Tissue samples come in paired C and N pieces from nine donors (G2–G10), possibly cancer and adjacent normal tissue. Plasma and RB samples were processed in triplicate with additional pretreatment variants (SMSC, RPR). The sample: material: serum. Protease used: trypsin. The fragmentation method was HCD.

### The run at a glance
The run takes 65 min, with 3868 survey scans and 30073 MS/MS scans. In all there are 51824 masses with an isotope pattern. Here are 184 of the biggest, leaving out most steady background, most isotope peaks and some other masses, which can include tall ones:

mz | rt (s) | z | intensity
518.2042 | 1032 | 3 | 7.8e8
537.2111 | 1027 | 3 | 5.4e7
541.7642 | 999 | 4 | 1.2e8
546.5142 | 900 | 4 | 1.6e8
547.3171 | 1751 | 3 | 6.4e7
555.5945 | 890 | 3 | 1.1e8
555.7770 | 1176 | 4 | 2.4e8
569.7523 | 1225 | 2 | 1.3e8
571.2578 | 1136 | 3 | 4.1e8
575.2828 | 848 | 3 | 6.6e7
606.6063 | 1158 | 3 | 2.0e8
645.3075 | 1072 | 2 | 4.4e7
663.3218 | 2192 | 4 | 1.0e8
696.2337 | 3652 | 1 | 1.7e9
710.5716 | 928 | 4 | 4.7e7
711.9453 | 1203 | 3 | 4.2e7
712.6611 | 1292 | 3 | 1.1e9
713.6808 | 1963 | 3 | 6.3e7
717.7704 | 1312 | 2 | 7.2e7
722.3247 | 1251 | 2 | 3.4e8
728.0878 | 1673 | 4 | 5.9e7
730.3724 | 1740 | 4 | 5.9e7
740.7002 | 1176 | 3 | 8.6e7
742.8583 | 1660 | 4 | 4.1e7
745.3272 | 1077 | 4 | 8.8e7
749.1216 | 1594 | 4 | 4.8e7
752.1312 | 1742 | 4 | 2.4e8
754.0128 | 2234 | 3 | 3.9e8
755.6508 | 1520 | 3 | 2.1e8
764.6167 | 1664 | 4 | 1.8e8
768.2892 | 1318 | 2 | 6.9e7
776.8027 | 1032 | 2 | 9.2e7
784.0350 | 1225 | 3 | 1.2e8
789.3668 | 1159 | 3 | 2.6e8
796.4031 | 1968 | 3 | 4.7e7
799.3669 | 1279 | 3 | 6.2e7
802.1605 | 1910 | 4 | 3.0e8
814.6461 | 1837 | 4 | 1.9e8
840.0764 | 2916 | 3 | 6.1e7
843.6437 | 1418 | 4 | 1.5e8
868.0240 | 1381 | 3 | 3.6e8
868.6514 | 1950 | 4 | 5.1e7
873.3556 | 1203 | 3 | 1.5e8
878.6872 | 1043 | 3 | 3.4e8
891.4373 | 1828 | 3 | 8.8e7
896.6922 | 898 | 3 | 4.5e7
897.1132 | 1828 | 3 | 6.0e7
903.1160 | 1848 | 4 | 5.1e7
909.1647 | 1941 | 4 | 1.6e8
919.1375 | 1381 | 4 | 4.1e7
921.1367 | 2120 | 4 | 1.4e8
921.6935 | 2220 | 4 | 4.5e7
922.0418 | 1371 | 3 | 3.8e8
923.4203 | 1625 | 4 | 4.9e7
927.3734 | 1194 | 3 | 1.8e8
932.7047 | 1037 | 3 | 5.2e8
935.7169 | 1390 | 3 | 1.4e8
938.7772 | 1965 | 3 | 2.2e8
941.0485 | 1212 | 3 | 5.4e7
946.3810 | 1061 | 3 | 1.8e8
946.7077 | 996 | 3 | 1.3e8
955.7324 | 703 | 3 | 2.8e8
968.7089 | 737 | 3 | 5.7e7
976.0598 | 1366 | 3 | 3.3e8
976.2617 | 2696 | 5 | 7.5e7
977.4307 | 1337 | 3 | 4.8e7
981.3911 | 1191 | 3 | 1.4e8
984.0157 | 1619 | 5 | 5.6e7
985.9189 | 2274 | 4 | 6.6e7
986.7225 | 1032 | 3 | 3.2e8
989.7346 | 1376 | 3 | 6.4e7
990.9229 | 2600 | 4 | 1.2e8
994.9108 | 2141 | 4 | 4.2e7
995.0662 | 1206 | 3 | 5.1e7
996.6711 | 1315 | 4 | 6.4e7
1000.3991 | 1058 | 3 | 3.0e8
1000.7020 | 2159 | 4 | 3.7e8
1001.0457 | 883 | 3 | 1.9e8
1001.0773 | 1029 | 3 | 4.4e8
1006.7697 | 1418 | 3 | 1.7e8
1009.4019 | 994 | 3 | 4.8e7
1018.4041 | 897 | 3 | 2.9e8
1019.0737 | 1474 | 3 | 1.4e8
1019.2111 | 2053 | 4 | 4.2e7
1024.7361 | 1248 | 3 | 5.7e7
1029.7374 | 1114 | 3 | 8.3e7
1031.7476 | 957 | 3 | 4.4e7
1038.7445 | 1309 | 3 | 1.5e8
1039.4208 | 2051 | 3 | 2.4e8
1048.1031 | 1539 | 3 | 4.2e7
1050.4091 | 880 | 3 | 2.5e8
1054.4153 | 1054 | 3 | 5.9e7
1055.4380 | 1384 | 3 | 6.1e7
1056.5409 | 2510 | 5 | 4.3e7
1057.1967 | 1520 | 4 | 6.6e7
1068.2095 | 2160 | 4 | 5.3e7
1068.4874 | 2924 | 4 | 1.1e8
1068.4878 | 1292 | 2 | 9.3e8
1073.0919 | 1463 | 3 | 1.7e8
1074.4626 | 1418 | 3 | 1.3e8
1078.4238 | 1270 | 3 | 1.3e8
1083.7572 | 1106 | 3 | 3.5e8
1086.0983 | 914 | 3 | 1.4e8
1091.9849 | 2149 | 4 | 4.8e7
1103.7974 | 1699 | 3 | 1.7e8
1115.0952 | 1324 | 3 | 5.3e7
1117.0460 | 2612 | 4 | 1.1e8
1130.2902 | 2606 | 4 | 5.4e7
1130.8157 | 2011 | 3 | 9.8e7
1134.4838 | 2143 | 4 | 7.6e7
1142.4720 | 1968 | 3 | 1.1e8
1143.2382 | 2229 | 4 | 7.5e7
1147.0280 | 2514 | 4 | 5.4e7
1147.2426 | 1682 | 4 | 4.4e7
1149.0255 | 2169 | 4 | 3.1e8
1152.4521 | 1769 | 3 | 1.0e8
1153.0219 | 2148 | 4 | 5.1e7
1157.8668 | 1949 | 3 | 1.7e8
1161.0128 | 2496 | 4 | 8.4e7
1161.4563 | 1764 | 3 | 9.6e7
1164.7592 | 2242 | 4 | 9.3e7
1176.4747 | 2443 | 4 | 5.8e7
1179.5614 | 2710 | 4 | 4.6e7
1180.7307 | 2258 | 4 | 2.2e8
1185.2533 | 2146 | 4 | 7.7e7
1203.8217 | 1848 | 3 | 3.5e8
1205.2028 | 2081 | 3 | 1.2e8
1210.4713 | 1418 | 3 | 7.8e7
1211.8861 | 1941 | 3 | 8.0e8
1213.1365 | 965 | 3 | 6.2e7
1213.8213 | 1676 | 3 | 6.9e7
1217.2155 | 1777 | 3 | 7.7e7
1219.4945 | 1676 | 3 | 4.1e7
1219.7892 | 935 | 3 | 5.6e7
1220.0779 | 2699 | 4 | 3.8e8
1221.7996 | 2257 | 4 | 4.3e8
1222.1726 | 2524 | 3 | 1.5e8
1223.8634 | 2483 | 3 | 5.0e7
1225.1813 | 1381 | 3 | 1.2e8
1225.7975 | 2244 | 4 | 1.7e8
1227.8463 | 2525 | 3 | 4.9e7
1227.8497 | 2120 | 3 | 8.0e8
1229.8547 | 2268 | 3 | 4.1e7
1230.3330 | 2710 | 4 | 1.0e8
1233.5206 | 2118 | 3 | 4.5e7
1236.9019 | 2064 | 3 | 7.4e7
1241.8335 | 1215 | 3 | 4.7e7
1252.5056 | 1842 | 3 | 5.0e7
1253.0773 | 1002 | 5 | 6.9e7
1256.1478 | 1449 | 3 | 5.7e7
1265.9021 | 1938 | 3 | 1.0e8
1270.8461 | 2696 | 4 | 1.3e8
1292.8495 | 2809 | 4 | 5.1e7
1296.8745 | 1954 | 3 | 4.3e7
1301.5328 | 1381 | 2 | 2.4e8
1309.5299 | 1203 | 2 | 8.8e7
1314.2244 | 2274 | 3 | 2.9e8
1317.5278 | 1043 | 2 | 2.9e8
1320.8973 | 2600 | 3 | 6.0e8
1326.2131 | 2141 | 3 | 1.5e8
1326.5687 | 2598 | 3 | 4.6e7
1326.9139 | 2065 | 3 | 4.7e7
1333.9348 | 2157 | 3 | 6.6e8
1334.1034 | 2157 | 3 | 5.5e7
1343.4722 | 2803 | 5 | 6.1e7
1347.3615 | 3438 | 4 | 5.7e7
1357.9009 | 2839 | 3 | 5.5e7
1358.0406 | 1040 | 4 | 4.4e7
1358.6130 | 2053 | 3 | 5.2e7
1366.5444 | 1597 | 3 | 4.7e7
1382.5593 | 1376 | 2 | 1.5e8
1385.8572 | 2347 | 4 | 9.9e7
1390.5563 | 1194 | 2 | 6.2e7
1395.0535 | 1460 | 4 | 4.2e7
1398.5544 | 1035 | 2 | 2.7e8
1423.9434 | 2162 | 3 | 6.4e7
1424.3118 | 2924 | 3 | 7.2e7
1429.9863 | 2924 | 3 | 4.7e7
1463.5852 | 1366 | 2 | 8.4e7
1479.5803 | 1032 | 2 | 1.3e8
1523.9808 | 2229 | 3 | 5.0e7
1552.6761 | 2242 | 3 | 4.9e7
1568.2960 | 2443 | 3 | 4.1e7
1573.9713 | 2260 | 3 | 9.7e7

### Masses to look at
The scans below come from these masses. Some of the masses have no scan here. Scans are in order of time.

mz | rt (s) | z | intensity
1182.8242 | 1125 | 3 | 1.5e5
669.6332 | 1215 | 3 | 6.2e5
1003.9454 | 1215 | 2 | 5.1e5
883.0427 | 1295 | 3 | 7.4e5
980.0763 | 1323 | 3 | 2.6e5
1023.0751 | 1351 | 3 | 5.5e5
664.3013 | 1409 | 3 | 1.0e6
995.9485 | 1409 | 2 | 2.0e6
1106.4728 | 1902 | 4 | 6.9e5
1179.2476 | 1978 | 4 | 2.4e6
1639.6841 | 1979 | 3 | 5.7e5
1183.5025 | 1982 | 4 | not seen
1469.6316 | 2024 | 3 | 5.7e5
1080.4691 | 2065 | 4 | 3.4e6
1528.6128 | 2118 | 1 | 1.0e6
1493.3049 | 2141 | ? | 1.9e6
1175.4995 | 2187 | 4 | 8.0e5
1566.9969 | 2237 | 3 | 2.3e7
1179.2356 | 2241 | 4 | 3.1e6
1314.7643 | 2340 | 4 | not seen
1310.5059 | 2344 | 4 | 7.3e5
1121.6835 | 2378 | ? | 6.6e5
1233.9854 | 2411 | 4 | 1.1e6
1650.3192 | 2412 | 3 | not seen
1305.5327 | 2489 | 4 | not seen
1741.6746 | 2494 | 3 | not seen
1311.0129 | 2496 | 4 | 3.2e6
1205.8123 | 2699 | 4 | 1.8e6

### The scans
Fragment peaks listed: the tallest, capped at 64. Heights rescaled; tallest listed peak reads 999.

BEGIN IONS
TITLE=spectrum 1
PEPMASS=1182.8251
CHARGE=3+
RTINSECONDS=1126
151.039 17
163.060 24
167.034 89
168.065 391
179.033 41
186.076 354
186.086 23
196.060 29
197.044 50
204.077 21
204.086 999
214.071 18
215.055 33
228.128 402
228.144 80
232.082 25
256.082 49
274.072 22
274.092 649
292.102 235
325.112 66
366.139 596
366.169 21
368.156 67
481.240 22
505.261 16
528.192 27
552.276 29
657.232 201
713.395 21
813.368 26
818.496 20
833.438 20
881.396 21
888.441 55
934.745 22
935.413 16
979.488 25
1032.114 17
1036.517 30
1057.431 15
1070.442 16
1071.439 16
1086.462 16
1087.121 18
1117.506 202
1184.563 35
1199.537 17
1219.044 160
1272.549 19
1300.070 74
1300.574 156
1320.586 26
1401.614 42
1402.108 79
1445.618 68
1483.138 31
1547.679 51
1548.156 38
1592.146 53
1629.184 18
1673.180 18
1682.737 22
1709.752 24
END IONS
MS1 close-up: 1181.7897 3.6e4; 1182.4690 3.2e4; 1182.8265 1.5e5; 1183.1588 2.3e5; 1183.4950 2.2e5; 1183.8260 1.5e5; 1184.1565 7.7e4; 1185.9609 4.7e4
Peptide candidates: unassigned

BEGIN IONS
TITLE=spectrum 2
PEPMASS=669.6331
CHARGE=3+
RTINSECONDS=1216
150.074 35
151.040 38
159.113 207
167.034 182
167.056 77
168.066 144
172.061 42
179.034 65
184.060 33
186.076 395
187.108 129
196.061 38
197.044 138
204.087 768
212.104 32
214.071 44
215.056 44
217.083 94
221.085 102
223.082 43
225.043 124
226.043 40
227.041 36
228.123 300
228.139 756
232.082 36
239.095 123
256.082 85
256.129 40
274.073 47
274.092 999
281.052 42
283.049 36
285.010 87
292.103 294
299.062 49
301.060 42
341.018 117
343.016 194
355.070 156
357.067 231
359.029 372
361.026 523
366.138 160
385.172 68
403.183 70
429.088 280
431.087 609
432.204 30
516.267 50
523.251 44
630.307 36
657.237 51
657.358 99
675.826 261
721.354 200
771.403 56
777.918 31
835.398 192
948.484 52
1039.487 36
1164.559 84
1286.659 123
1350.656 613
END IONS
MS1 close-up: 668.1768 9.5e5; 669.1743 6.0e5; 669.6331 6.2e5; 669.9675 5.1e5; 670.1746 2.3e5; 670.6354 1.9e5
Peptide candidates:
1. SVSEINPTTQM(ox)K plus O-linked sugar of composition HexNAc1Hex1NeuAc1 (+656.228 Da), site not determined (90%)
Assignments: 523.251 is y4 | 721.354 is y6 | 835.398 is y7 | 948.484 is y8 | 1164.559 is y10 | 187.108 is b2 | 403.183 is b4 | 516.267 is b5 | 630.307 is b6 | 657.358 is y6-CH4SO | 771.403 is y7-CH4SO | 256.129 is b3-H2O | 385.172 is b4-H2O | 159.113 is a2 | 168.066 is ox HexNAc-2H2O | 186.076 is ox HexNAc-H2O | 204.087 is ox HexNAc | 274.092 is ox NeuAc-H2O | 292.103 is ox NeuAc | 366.138 is ox HexHexNAc | 657.237 is ox HexHexNAcNeuAc | 675.826 is Y0²⁺ | 1350.656 is Y0 | 212.104 is internal NP | 217.083 is internal SE

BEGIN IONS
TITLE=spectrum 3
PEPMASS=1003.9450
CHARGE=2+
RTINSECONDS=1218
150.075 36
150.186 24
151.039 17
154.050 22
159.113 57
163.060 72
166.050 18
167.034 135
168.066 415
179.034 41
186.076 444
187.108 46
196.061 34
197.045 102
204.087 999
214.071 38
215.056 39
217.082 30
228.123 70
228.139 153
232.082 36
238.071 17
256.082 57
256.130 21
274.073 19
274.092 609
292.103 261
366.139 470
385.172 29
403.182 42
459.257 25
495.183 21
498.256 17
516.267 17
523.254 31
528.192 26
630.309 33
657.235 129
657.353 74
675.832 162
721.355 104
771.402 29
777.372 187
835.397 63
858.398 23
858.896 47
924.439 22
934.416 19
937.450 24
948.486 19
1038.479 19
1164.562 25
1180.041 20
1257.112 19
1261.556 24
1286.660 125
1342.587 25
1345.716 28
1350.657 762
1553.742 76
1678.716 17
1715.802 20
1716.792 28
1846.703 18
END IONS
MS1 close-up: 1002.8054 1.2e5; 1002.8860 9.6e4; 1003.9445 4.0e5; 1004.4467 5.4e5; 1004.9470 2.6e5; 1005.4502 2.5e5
Peptide candidates:
1. SVSEINPTTQM(ox)K plus O-linked sugar of composition HexNAc1Hex1NeuAc1 (+656.228 Da), site not determined (90%)
Assignments: 523.254 is y4 | 721.355 is y6 | 835.397 is y7 | 948.486 is y8 | 1164.562 is y10 | 187.108 is b2 | 403.182 is b4 | 516.267 is b5 | 630.309 is b6 | 459.257 is y4-CH4SO | 657.353 is y6-CH4SO | 771.402 is y7-CH4SO | 256.130 is b3-H2O | 385.172 is b4-H2O | 498.256 is b5-H2O | 159.113 is a2 | 168.066 is ox HexNAc-2H2O | 186.076 is ox HexNAc-H2O | 204.087 is ox HexNAc | 274.092 is ox NeuAc-H2O | 292.103 is ox NeuAc | 366.139 is ox HexHexNAc | 657.235 is ox HexHexNAcNeuAc | 675.832 is Y0²⁺ | 777.372 is Y1²⁺ | 1350.657 is Y0 | 1553.742 is Y1 | 217.082 is internal SE

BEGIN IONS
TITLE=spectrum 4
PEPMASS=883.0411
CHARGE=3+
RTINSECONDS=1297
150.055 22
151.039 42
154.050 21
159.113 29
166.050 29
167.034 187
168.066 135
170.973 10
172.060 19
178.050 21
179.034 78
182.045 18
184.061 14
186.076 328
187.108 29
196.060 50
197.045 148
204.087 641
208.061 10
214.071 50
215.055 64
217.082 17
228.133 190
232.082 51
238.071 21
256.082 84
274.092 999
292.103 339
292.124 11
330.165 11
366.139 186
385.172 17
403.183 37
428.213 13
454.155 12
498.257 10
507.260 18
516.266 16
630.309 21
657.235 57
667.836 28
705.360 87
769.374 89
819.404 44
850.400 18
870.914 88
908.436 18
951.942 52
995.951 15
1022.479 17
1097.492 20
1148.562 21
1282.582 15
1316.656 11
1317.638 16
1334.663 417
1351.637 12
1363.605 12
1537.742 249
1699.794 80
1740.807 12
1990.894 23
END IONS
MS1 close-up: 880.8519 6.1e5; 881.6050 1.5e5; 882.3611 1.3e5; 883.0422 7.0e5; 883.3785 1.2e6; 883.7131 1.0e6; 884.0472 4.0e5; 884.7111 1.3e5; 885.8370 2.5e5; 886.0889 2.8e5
Peptide candidates:
1. SVSEINPTTQMK with O-linked sugar of composition HexNAc2Hex2NeuAc2 (+1312.455 Da) (unlocalised) (90%)
Assignments: 507.260 is y4 | 705.360 is y6 | 819.404 is y7 | 1148.562 is y10 | 187.108 is b2 | 403.183 is b4 | 516.266 is b5 | 630.309 is b6 | 385.172 is b4-H2O | 498.257 is b5-H2O | 159.113 is a2 | 168.066 is ox HexNAc-2H2O | 186.076 is ox HexNAc-H2O | 204.087 is ox HexNAc | 274.092 is ox NeuAc-H2O | 292.103 is ox NeuAc | 366.139 is ox HexHexNAc | 657.235 is ox HexHexNAcNeuAc | 667.836 is Y0²⁺ | 769.374 is Y1²⁺ | 1334.663 is Y0 | 1537.742 is Y1 | 217.082 is internal SE | 228.133 is internal IN | 330.165 is internal SEI | 428.213 is internal PTTQ

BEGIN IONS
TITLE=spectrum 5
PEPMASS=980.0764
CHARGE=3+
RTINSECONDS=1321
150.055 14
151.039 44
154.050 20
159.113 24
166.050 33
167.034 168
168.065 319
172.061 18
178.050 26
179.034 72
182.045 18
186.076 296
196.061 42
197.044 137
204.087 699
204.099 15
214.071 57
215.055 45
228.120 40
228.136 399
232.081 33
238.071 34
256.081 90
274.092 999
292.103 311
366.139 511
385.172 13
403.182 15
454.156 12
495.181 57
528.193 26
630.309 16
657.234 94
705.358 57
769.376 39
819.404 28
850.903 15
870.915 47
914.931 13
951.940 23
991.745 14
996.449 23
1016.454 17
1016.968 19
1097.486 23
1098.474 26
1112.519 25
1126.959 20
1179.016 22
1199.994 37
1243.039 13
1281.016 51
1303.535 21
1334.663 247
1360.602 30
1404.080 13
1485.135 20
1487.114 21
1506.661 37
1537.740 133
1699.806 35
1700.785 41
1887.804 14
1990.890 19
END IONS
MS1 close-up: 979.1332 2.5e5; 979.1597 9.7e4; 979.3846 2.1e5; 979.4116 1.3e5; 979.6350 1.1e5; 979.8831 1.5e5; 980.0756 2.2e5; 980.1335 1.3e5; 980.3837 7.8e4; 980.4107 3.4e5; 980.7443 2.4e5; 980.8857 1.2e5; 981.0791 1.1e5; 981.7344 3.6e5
Peptide candidates: no peptide assigned

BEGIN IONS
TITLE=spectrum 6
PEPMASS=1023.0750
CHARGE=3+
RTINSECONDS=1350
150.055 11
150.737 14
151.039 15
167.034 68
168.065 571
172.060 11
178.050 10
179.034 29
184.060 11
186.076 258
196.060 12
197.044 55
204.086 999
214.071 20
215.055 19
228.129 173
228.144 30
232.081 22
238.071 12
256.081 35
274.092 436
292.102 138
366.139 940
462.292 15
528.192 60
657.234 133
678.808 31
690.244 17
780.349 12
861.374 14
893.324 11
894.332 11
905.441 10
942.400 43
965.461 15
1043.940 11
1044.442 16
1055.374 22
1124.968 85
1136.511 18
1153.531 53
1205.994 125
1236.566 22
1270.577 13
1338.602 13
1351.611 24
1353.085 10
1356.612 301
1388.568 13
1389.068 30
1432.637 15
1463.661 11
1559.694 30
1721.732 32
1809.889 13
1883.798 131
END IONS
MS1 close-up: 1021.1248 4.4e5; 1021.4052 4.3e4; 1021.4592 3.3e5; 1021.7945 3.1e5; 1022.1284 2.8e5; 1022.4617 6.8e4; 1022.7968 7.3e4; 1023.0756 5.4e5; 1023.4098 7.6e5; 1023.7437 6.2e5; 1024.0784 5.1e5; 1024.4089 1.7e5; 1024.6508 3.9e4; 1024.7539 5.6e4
Peptide candidates:
1. C(cam)GN(HexNAc4Hex5NeuAc1)C(cam)SLTTLK (90%)
Assignments: 462.292 is y4 | 894.332 is b8 | 168.065 is ox HexNAc-2H2O | 186.076 is ox HexNAc-H2O | 204.086 is ox HexNAc | 274.092 is ox NeuAc-H2O | 292.102 is ox NeuAc | 366.139 is ox HexHexNAc | 528.192 is ox Hex2HexNAc | 657.234 is ox HexHexNAcNeuAc | 678.808 is Y1²⁺ | 780.349 is Y2²⁺ | 861.374 is Y3²⁺ | 942.400 is Y4²⁺ | 1153.531 is Y0 | 1356.612 is Y1 | 1559.694 is Y2 | 1721.732 is Y3 | 1883.798 is Y4

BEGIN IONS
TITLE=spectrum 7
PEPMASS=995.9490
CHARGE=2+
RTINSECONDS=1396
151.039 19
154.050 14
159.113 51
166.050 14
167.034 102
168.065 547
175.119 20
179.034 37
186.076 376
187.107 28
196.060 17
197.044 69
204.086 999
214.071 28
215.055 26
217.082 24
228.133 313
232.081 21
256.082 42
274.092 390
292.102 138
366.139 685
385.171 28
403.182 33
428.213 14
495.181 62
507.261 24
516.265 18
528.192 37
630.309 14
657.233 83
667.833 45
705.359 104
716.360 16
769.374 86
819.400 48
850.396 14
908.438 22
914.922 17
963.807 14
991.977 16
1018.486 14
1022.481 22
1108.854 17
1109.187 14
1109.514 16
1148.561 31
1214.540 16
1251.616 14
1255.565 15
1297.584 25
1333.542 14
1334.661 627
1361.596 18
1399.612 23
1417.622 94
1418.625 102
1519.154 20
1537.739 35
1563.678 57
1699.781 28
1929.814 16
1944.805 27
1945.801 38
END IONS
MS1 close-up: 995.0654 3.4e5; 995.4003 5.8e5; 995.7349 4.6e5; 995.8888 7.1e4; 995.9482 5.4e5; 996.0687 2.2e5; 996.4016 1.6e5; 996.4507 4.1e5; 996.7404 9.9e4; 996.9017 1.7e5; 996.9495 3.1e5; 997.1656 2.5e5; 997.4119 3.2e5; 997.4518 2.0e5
Peptide candidates:
1. SVSEINPTTQMK + O-linked sugar of composition HexNAc1Hex1NeuAc1 (+656.228 Da) (site open) (90%)
Assignments: 507.261 is y4 | 705.359 is y6 | 819.400 is y7 | 1148.561 is y10 | 187.107 is b2 | 403.182 is b4 | 516.265 is b5 | 630.309 is b6 | 385.171 is b4-H2O | 159.113 is a2 | 168.065 is ox HexNAc-2H2O | 186.076 is ox HexNAc-H2O | 204.086 is ox HexNAc | 274.092 is ox NeuAc-H2O | 292.102 is ox NeuAc | 366.139 is ox HexHexNAc | 657.233 is ox HexHexNAcNeuAc | 667.833 is Y0²⁺ | 769.374 is Y1²⁺ | 1334.661 is Y0 | 1537.739 is Y1 | 217.082 is internal SE | 228.133 is internal IN | 428.213 is internal PTTQ

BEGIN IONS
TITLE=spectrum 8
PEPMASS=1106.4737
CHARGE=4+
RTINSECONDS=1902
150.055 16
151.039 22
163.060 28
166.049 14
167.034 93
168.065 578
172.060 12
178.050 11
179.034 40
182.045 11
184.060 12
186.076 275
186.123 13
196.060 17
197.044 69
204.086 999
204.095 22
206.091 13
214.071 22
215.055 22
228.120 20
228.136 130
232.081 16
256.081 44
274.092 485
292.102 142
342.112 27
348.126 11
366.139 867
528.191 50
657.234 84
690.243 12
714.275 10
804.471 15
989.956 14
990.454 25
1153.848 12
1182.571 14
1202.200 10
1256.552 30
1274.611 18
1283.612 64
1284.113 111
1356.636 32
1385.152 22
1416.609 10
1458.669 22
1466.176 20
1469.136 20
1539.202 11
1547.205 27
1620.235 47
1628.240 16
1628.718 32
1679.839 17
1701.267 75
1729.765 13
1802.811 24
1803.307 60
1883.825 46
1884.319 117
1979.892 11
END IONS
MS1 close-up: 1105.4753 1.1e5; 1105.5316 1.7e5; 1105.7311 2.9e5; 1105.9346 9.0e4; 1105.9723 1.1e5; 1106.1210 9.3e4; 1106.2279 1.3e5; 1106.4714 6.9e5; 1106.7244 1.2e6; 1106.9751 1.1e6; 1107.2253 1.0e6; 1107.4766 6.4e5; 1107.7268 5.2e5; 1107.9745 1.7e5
Peptide candidates: unidentified

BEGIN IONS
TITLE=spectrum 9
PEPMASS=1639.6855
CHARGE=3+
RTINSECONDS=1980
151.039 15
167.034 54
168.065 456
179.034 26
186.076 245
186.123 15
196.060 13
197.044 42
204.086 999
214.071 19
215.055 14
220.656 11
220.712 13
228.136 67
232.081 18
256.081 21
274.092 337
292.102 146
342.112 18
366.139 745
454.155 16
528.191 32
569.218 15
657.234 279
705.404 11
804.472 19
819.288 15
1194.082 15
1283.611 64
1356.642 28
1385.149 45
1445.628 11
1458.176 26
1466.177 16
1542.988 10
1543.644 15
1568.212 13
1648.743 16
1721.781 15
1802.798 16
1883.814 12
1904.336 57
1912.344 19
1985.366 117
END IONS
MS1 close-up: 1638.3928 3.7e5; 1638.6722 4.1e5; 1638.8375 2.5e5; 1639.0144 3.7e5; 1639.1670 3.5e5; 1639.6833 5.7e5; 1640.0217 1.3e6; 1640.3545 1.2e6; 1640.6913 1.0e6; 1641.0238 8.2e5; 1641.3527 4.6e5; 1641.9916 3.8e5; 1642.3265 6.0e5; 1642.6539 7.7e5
Peptide candidates: unidentified

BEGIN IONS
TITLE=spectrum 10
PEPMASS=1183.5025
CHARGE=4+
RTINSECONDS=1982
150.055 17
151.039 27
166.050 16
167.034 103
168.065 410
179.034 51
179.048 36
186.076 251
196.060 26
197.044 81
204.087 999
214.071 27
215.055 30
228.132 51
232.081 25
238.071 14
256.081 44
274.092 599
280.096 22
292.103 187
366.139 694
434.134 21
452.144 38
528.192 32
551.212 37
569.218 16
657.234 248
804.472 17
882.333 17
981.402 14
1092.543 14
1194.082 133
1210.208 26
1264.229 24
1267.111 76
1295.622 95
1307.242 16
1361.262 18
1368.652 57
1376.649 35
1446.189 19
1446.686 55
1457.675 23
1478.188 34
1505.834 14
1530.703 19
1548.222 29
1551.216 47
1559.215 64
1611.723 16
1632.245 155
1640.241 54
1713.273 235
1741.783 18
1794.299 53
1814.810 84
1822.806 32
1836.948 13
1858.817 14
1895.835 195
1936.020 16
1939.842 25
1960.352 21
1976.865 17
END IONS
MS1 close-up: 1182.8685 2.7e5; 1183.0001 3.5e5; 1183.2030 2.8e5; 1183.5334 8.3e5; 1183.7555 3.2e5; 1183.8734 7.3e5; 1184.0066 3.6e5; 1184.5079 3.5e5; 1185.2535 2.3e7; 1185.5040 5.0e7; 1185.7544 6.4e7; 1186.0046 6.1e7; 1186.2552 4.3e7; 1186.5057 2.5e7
Peptide candidates: no peptide assigned

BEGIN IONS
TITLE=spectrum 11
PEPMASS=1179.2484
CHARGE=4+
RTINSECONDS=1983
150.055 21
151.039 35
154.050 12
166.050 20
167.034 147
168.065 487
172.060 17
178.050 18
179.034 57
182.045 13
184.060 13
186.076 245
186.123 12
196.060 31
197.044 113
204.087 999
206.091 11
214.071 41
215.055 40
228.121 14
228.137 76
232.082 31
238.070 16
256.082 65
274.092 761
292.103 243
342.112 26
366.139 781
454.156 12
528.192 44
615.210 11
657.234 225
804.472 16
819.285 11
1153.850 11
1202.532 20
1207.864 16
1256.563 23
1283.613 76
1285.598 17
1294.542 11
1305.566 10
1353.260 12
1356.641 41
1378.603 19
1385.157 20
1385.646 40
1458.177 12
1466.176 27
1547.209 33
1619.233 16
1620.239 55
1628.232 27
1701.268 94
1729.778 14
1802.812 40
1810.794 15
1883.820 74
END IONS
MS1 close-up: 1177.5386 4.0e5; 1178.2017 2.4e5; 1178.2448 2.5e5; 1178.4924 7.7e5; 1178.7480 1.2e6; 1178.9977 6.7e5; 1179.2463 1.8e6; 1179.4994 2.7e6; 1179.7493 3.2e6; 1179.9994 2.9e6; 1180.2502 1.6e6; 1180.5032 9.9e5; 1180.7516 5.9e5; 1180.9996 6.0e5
Peptide candidates: no peptide assigned

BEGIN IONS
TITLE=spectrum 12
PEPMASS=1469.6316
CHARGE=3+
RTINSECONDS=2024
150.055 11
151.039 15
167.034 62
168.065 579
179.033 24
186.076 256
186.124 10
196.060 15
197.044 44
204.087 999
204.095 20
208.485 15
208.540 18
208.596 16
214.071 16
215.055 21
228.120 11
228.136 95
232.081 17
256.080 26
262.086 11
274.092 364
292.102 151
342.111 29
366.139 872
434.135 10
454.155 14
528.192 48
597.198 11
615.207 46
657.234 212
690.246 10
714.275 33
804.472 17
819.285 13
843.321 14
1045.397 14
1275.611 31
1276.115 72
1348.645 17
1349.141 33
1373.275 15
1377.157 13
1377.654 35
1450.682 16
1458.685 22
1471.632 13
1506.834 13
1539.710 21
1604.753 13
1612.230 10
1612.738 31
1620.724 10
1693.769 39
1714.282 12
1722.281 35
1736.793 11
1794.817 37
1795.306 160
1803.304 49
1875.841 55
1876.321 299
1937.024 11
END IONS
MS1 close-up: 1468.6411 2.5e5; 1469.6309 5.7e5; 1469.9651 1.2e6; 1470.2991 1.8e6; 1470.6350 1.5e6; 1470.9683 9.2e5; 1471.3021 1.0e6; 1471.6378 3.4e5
Peptide candidates:
1. LAGKPTHVN(HexNAc4Hex5Fuc1NeuAc1)VSVVMAEVDGTC(cam)Y (90%)
Assignments: 342.111 is y2 | 615.207 is y5 | 714.275 is y6 | 843.321 is y7 | 1045.397 is y9 | 804.472 is b8 | 597.198 is y5-H2O | 168.065 is ox HexNAc-2H2O | 186.076 is ox HexNAc-H2O | 204.087 is ox HexNAc | 274.092 is ox NeuAc-H2O | 292.102 is ox NeuAc | 366.139 is ox HexHexNAc | 528.192 is ox Hex2HexNAc | 657.234 is ox HexHexNAcNeuAc | 1275.611 is Y1²⁺ | 1348.645 is Y1+Fuc²⁺ | 1377.157 is Y2²⁺ | 186.124 is internal GK | 262.086 is internal TC(cam) | 434.135 is internal DGTC(cam) | 1276.115 is Y1²⁺ M+1 | 1349.141 is Y1+Fuc²⁺ M+1 | 1377.654 is Y2²⁺ M+1

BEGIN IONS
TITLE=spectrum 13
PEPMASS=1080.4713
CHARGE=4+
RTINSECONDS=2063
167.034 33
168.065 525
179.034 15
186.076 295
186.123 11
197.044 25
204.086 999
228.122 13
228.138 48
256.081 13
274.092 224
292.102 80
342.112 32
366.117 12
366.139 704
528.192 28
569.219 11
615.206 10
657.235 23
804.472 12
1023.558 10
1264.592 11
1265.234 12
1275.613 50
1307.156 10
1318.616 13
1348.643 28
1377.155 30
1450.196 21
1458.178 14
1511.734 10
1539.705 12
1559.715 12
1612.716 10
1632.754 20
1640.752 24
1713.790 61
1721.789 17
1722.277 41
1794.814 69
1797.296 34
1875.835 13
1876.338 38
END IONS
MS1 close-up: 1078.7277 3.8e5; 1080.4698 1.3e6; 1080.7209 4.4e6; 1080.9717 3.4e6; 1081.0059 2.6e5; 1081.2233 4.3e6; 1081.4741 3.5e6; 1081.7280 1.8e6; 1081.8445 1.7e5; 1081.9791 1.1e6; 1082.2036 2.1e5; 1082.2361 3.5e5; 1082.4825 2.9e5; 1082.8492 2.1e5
Peptide candidates: not identified

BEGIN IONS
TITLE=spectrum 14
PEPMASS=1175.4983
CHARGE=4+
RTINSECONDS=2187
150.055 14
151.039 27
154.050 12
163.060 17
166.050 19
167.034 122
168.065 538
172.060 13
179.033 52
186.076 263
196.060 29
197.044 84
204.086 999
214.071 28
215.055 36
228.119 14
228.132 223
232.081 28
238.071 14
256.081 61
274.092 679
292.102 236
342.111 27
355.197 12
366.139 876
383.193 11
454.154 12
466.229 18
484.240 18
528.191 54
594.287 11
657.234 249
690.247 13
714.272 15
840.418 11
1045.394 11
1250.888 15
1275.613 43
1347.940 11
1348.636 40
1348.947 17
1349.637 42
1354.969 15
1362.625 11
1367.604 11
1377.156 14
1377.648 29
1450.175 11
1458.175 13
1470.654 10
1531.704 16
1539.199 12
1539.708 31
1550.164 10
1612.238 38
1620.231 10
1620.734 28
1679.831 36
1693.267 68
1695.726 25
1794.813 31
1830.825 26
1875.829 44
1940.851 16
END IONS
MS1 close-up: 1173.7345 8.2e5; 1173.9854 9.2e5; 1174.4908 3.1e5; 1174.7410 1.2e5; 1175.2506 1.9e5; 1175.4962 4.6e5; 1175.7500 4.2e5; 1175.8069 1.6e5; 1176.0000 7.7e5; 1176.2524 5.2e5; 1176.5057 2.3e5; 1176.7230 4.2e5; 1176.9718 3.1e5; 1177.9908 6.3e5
Peptide candidates: unassigned

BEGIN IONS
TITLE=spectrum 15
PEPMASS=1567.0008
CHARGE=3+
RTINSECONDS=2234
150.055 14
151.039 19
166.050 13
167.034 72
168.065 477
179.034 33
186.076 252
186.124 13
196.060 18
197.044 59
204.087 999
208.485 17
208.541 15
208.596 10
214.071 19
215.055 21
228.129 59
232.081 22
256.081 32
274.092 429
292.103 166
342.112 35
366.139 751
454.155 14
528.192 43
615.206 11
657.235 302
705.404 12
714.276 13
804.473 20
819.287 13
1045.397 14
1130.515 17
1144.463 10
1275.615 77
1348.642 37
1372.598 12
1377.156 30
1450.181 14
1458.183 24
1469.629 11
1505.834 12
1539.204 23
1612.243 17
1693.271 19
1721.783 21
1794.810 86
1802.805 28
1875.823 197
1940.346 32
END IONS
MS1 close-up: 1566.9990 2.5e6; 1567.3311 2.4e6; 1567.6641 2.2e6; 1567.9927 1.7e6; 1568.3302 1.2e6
Peptide candidates:
1. LAGKPTHVN(HexNAc4Hex5Fuc1NeuAc2)VSVVMAEVDGTC(cam)Y picked at isotope +1 (90%)
Assignments: 342.112 is y2 | 615.206 is y5 | 714.276 is y6 | 1045.397 is y9 | 1144.463 is y10 | 705.404 is b7 | 804.473 is b8 | 168.065 is ox HexNAc-2H2O | 186.076 is ox HexNAc-H2O | 204.087 is ox HexNAc | 274.092 is ox NeuAc-H2O | 292.103 is ox NeuAc | 366.139 is ox HexHexNAc | 528.192 is ox Hex2HexNAc | 657.235 is ox HexHexNAcNeuAc | 1275.615 is Y1²⁺ | 1348.642 is Y1+Fuc²⁺ | 1377.156 is Y2²⁺ | 1450.181 is Y2+Fuc²⁺ | 1458.183 is Y3²⁺ | 1539.204 is Y4²⁺ | 186.124 is internal GK

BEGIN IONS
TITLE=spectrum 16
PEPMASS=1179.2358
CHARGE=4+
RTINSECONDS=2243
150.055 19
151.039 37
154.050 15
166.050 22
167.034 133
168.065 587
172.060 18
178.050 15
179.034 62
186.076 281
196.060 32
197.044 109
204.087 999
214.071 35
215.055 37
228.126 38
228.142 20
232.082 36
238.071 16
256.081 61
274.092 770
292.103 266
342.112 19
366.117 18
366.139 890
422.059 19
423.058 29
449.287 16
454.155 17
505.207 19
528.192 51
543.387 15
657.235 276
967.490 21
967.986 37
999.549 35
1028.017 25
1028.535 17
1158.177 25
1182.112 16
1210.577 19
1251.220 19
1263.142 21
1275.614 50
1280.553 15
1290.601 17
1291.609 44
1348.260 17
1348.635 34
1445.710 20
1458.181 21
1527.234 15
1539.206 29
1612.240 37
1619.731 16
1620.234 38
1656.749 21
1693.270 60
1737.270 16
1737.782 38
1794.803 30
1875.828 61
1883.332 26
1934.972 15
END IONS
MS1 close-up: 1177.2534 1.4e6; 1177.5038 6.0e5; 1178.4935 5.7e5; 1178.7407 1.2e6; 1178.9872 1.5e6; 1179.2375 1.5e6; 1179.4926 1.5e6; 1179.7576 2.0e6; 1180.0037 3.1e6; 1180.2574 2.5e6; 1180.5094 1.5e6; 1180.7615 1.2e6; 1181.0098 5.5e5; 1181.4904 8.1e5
Peptide candidates: none found

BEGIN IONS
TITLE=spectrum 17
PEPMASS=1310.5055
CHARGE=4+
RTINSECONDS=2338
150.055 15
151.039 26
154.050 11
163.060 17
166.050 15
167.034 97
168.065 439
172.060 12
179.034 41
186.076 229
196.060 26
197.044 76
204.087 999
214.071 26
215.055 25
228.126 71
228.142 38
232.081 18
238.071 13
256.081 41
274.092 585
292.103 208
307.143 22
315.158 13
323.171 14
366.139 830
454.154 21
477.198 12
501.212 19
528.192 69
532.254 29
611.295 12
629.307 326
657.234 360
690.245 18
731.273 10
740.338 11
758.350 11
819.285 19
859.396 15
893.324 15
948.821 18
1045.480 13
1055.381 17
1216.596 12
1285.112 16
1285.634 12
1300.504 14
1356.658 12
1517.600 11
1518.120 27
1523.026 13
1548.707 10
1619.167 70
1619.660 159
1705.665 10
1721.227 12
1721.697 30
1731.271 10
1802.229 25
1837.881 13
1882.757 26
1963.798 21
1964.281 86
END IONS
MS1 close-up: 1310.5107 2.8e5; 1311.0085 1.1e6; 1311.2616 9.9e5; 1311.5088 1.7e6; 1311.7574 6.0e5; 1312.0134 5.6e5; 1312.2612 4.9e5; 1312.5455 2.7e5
Peptide candidates:
1. SPYEM(ox)FGDEEVMC(cam)LNGN(HexNAc4Hex5NeuAc2)WTEPPQC(cam)K (90%)
Assignments: 307.143 is y2 | 532.254 is y4 | 629.307 is y5 | 315.158 is y5²⁺ | 758.350 is y6 | 859.396 is y7 | 1045.480 is y8 | 477.198 is b4 | 1300.504 is b11 | 740.338 is y6-H2O | 168.065 is ox HexNAc-2H2O | 186.076 is ox HexNAc-H2O | 204.087 is ox HexNAc | 274.092 is ox NeuAc-H2O | 292.103 is ox NeuAc | 366.139 is ox HexHexNAc | 528.192 is ox Hex2HexNAc | 657.234 is ox HexHexNAcNeuAc | 1619.167 is Y1²⁺ | 1882.757 is Y4²⁺ | 323.171 is internal PPQ | 1619.660 is Y1²⁺ M+1

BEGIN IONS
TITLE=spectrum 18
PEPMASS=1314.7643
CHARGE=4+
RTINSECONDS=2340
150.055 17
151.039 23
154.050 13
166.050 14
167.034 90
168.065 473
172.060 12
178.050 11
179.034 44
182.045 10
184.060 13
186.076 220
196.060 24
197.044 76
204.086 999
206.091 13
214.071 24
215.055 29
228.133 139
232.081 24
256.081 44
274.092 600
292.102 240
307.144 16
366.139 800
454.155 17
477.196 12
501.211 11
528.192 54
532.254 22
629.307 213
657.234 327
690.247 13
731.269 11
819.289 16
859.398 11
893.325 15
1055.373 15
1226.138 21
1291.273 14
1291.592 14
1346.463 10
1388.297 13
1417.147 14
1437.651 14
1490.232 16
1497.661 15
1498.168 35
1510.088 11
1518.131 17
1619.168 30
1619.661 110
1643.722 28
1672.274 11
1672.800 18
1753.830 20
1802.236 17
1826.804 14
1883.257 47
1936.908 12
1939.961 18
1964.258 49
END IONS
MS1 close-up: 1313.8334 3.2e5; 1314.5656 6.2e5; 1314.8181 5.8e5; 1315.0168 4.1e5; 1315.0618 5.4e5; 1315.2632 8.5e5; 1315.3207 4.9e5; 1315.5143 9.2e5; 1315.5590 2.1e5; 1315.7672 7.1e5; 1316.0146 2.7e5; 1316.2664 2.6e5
Peptide candidates: no reliable match

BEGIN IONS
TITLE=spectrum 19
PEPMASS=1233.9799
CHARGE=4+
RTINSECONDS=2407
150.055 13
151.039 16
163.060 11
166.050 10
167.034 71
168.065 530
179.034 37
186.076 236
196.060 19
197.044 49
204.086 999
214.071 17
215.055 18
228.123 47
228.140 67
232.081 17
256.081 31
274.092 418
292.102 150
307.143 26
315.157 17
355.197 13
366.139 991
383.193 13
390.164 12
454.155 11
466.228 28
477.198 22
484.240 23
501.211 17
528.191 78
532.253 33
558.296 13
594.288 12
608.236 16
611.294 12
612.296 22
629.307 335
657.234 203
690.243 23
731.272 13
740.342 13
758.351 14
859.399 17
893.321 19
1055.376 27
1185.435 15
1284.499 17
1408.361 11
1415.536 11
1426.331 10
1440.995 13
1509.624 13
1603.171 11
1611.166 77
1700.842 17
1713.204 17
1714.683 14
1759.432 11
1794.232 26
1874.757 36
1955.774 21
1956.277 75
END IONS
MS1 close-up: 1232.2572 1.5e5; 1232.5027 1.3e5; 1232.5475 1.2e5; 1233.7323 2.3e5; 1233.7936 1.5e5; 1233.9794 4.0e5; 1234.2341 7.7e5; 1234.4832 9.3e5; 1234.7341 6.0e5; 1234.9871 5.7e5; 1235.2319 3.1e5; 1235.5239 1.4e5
Peptide candidates:
1. SPYEMFGDEEVMC(cam)LNGN(HexNAc4Hex5NeuAc1)WTEPPQC(cam)K picked at isotope +1 (90%)
Assignments: 307.143 is y2 | 532.253 is y4 | 629.307 is y5 | 315.157 is y5²⁺ | 758.351 is y6 | 859.399 is y7 | 477.198 is b4 | 608.236 is b5 | 1185.435 is b10 | 1284.499 is b11 | 1415.536 is b12 | 740.342 is y6-H2O | 1955.774 is b17-H2O | 168.065 is ox HexNAc-2H2O | 186.076 is ox HexNAc-H2O | 204.086 is ox HexNAc | 274.092 is ox NeuAc-H2O | 292.102 is ox NeuAc | 366.139 is ox HexHexNAc | 528.191 is ox Hex2HexNAc | 657.234 is ox HexHexNAcNeuAc | 1509.624 is Y0²⁺ | 1611.166 is Y1²⁺ | 1874.757 is Y4²⁺ | 390.164 is internal PYE

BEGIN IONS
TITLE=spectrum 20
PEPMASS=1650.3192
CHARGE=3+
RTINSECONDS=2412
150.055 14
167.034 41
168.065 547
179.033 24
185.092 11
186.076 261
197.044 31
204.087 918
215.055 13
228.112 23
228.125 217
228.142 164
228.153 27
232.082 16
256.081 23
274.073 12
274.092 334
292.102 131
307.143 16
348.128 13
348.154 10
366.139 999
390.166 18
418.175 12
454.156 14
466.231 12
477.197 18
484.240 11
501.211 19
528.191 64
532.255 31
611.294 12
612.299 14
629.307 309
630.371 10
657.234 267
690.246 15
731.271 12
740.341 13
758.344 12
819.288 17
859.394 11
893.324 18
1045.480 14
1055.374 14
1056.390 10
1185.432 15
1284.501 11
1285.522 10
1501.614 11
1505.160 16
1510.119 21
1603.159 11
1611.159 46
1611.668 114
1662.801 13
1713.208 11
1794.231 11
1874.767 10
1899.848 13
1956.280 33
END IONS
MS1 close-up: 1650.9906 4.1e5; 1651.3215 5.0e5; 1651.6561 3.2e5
Peptide candidates:
1. SPYEMFGDEEVMC(cam)LNGNWTEPPQC(cam)K plus an N-glycan near 1931 Da; its composition is open (90%)
Assignments: 307.143 is y2 | 532.255 is y4 | 629.307 is y5 | 758.344 is y6 | 859.394 is y7 | 1045.480 is y8 | 185.092 is b2 | 348.154 is b3 | 477.197 is b4 | 1056.390 is b9 | 1185.432 is b10 | 1284.501 is b11 | 418.175 is y3-NH3 | 740.341 is y6-H2O | 168.065 is ox HexNAc-2H2O | 186.076 is ox HexNAc-H2O | 204.087 is ox HexNAc | 366.139 is ox HexHexNAc | 528.191 is ox Hex2HexNAc | 1611.159 is Y1²⁺ | 1874.767 is Y4²⁺ | 390.166 is internal PYE | 1611.668 is Y1²⁺ M+1

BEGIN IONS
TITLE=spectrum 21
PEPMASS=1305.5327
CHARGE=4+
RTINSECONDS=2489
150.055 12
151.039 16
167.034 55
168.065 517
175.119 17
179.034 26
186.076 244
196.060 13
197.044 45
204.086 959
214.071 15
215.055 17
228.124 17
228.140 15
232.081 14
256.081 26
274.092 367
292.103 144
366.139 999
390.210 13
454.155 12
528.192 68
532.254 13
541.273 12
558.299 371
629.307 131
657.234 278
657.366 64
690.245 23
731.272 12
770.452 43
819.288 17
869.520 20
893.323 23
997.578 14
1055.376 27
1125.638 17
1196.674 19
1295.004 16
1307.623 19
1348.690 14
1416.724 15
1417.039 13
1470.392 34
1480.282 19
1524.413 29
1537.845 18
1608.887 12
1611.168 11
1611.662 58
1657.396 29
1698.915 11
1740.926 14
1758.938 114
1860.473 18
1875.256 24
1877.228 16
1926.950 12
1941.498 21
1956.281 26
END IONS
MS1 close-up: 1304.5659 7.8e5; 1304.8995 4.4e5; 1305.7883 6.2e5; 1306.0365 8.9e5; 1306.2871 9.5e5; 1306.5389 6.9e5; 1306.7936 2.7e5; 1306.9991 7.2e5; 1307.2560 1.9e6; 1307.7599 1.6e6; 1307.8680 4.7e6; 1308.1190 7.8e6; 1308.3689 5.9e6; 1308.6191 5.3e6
Peptide candidates: no confident match

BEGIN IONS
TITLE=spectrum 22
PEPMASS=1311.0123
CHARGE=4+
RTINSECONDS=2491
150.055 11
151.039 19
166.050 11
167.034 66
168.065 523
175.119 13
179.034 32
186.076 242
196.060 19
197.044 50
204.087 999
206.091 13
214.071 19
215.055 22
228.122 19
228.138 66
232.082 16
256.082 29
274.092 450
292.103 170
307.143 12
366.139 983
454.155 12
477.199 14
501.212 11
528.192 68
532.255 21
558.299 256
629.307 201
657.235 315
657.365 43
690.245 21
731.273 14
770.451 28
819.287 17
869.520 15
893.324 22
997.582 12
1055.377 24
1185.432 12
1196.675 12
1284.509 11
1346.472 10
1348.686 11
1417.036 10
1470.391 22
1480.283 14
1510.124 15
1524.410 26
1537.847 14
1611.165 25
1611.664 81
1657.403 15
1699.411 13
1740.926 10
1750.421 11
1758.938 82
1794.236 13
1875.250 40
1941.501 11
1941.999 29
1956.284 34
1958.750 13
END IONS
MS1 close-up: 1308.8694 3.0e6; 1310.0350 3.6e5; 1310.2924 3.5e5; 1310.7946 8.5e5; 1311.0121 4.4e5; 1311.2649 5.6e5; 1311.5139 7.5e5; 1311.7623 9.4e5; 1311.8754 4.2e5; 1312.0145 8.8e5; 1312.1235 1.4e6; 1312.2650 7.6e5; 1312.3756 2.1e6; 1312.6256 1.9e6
Peptide candidates: no reliable match

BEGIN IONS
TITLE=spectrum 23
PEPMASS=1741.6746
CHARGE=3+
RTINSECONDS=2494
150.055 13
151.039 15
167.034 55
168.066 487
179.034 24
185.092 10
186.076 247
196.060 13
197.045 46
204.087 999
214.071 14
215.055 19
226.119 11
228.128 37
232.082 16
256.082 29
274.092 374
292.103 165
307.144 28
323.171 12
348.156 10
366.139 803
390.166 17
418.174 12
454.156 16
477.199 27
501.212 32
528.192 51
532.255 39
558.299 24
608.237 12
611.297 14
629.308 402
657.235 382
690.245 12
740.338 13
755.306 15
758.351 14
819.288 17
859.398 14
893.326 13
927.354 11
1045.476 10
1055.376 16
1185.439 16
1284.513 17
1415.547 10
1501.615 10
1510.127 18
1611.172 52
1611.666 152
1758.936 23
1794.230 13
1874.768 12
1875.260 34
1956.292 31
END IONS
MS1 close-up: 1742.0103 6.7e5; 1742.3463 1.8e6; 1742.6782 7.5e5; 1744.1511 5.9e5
Peptide candidates:
1. SPYEMFGDEEVMC(cam)LNGN(HexNAc4Hex5NeuAc2)WTEPPQC(cam)K (90%)
Assignments: 307.144 is y2 | 532.255 is y4 | 629.308 is y5 | 758.351 is y6 | 859.398 is y7 | 1045.476 is y8 | 185.092 is b2 | 348.156 is b3 | 477.199 is b4 | 608.237 is b5 | 755.306 is b6 | 927.354 is b8 | 1185.439 is b10 | 1284.513 is b11 | 1415.547 is b12 | 418.174 is y3-NH3 | 740.338 is y6-H2O | 168.066 is ox HexNAc-2H2O | 186.076 is ox HexNAc-H2O | 204.087 is ox HexNAc | 274.092 is ox NeuAc-H2O | 292.103 is ox NeuAc | 366.139 is ox HexHexNAc | 528.192 is ox Hex2HexNAc | 657.235 is ox HexHexNAcNeuAc | 1611.172 is Y1²⁺ | 1874.768 is Y4²⁺ | 226.119 is internal PQ | 323.171 is internal PPQ | 390.166 is internal PYE | 1611.666 is Y1²⁺ M+1 | 1875.260 is Y4²⁺ M+1

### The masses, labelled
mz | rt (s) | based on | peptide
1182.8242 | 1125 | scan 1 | no label
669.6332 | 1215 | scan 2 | SVSEINPTTQM(ox)K with O-linked sugar of composition HexNAc1Hex1NeuAc1 (+656.228 Da) (unlocalised)
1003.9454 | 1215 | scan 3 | SVSEINPTTQM(ox)K plus O-linked sugar of composition HexNAc1Hex1NeuAc1 (+656.228 Da), site not determined
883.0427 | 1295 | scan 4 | SVSEINPTTQMK and O-linked sugar of composition HexNAc2Hex2NeuAc2 (+1312.455 Da), position not fixed by the fragments
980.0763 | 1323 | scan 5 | no label
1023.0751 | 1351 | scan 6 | C(cam)GN(HexNAc4Hex5NeuAc1)C(cam)SLTTLK
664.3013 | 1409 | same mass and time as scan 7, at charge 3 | SVSEINPTTQMK plus O-linked sugar of composition HexNAc1Hex1NeuAc1 (+656.228 Da), site not determined
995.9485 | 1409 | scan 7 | SVSEINPTTQMK and O-linked sugar of composition HexNAc1Hex1NeuAc1 (+656.228 Da), position not fixed by the fragments
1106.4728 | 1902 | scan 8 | no label
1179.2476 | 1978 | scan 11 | no label
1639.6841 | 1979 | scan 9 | no label
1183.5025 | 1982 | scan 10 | no label
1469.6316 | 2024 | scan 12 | LAGKPTHVN(HexNAc4Hex5Fuc1NeuAc1)VSVVMAEVDGTC(cam)Y
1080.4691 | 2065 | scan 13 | no label
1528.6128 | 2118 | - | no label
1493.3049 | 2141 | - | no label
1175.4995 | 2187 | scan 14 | no label
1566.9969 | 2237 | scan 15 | LAGKPTHVN(HexNAc4Hex5Fuc1NeuAc2)VSVVMAEVDGTC(cam)Y picked at isotope +1
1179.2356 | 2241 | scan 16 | no label
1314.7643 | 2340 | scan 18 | no label
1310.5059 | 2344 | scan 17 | SPYEM(ox)FGDEEVMC(cam)LNGN(HexNAc4Hex5NeuAc2)WTEPPQC(cam)K
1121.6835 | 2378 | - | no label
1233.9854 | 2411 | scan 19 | SPYEMFGDEEVMC(cam)LNGN(HexNAc4Hex5NeuAc1)WTEPPQC(cam)K picked at isotope +1
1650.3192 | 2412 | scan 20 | SPYEMFGDEEVMC(cam)LNGNWTEPPQC(cam)K plus an N-glycan near 1931 Da; its composition is open
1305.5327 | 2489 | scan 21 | no label
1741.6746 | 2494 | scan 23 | SPYEMFGDEEVMC(cam)LNGN(HexNAc4Hex5NeuAc2)WTEPPQC(cam)K
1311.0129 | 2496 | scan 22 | no label
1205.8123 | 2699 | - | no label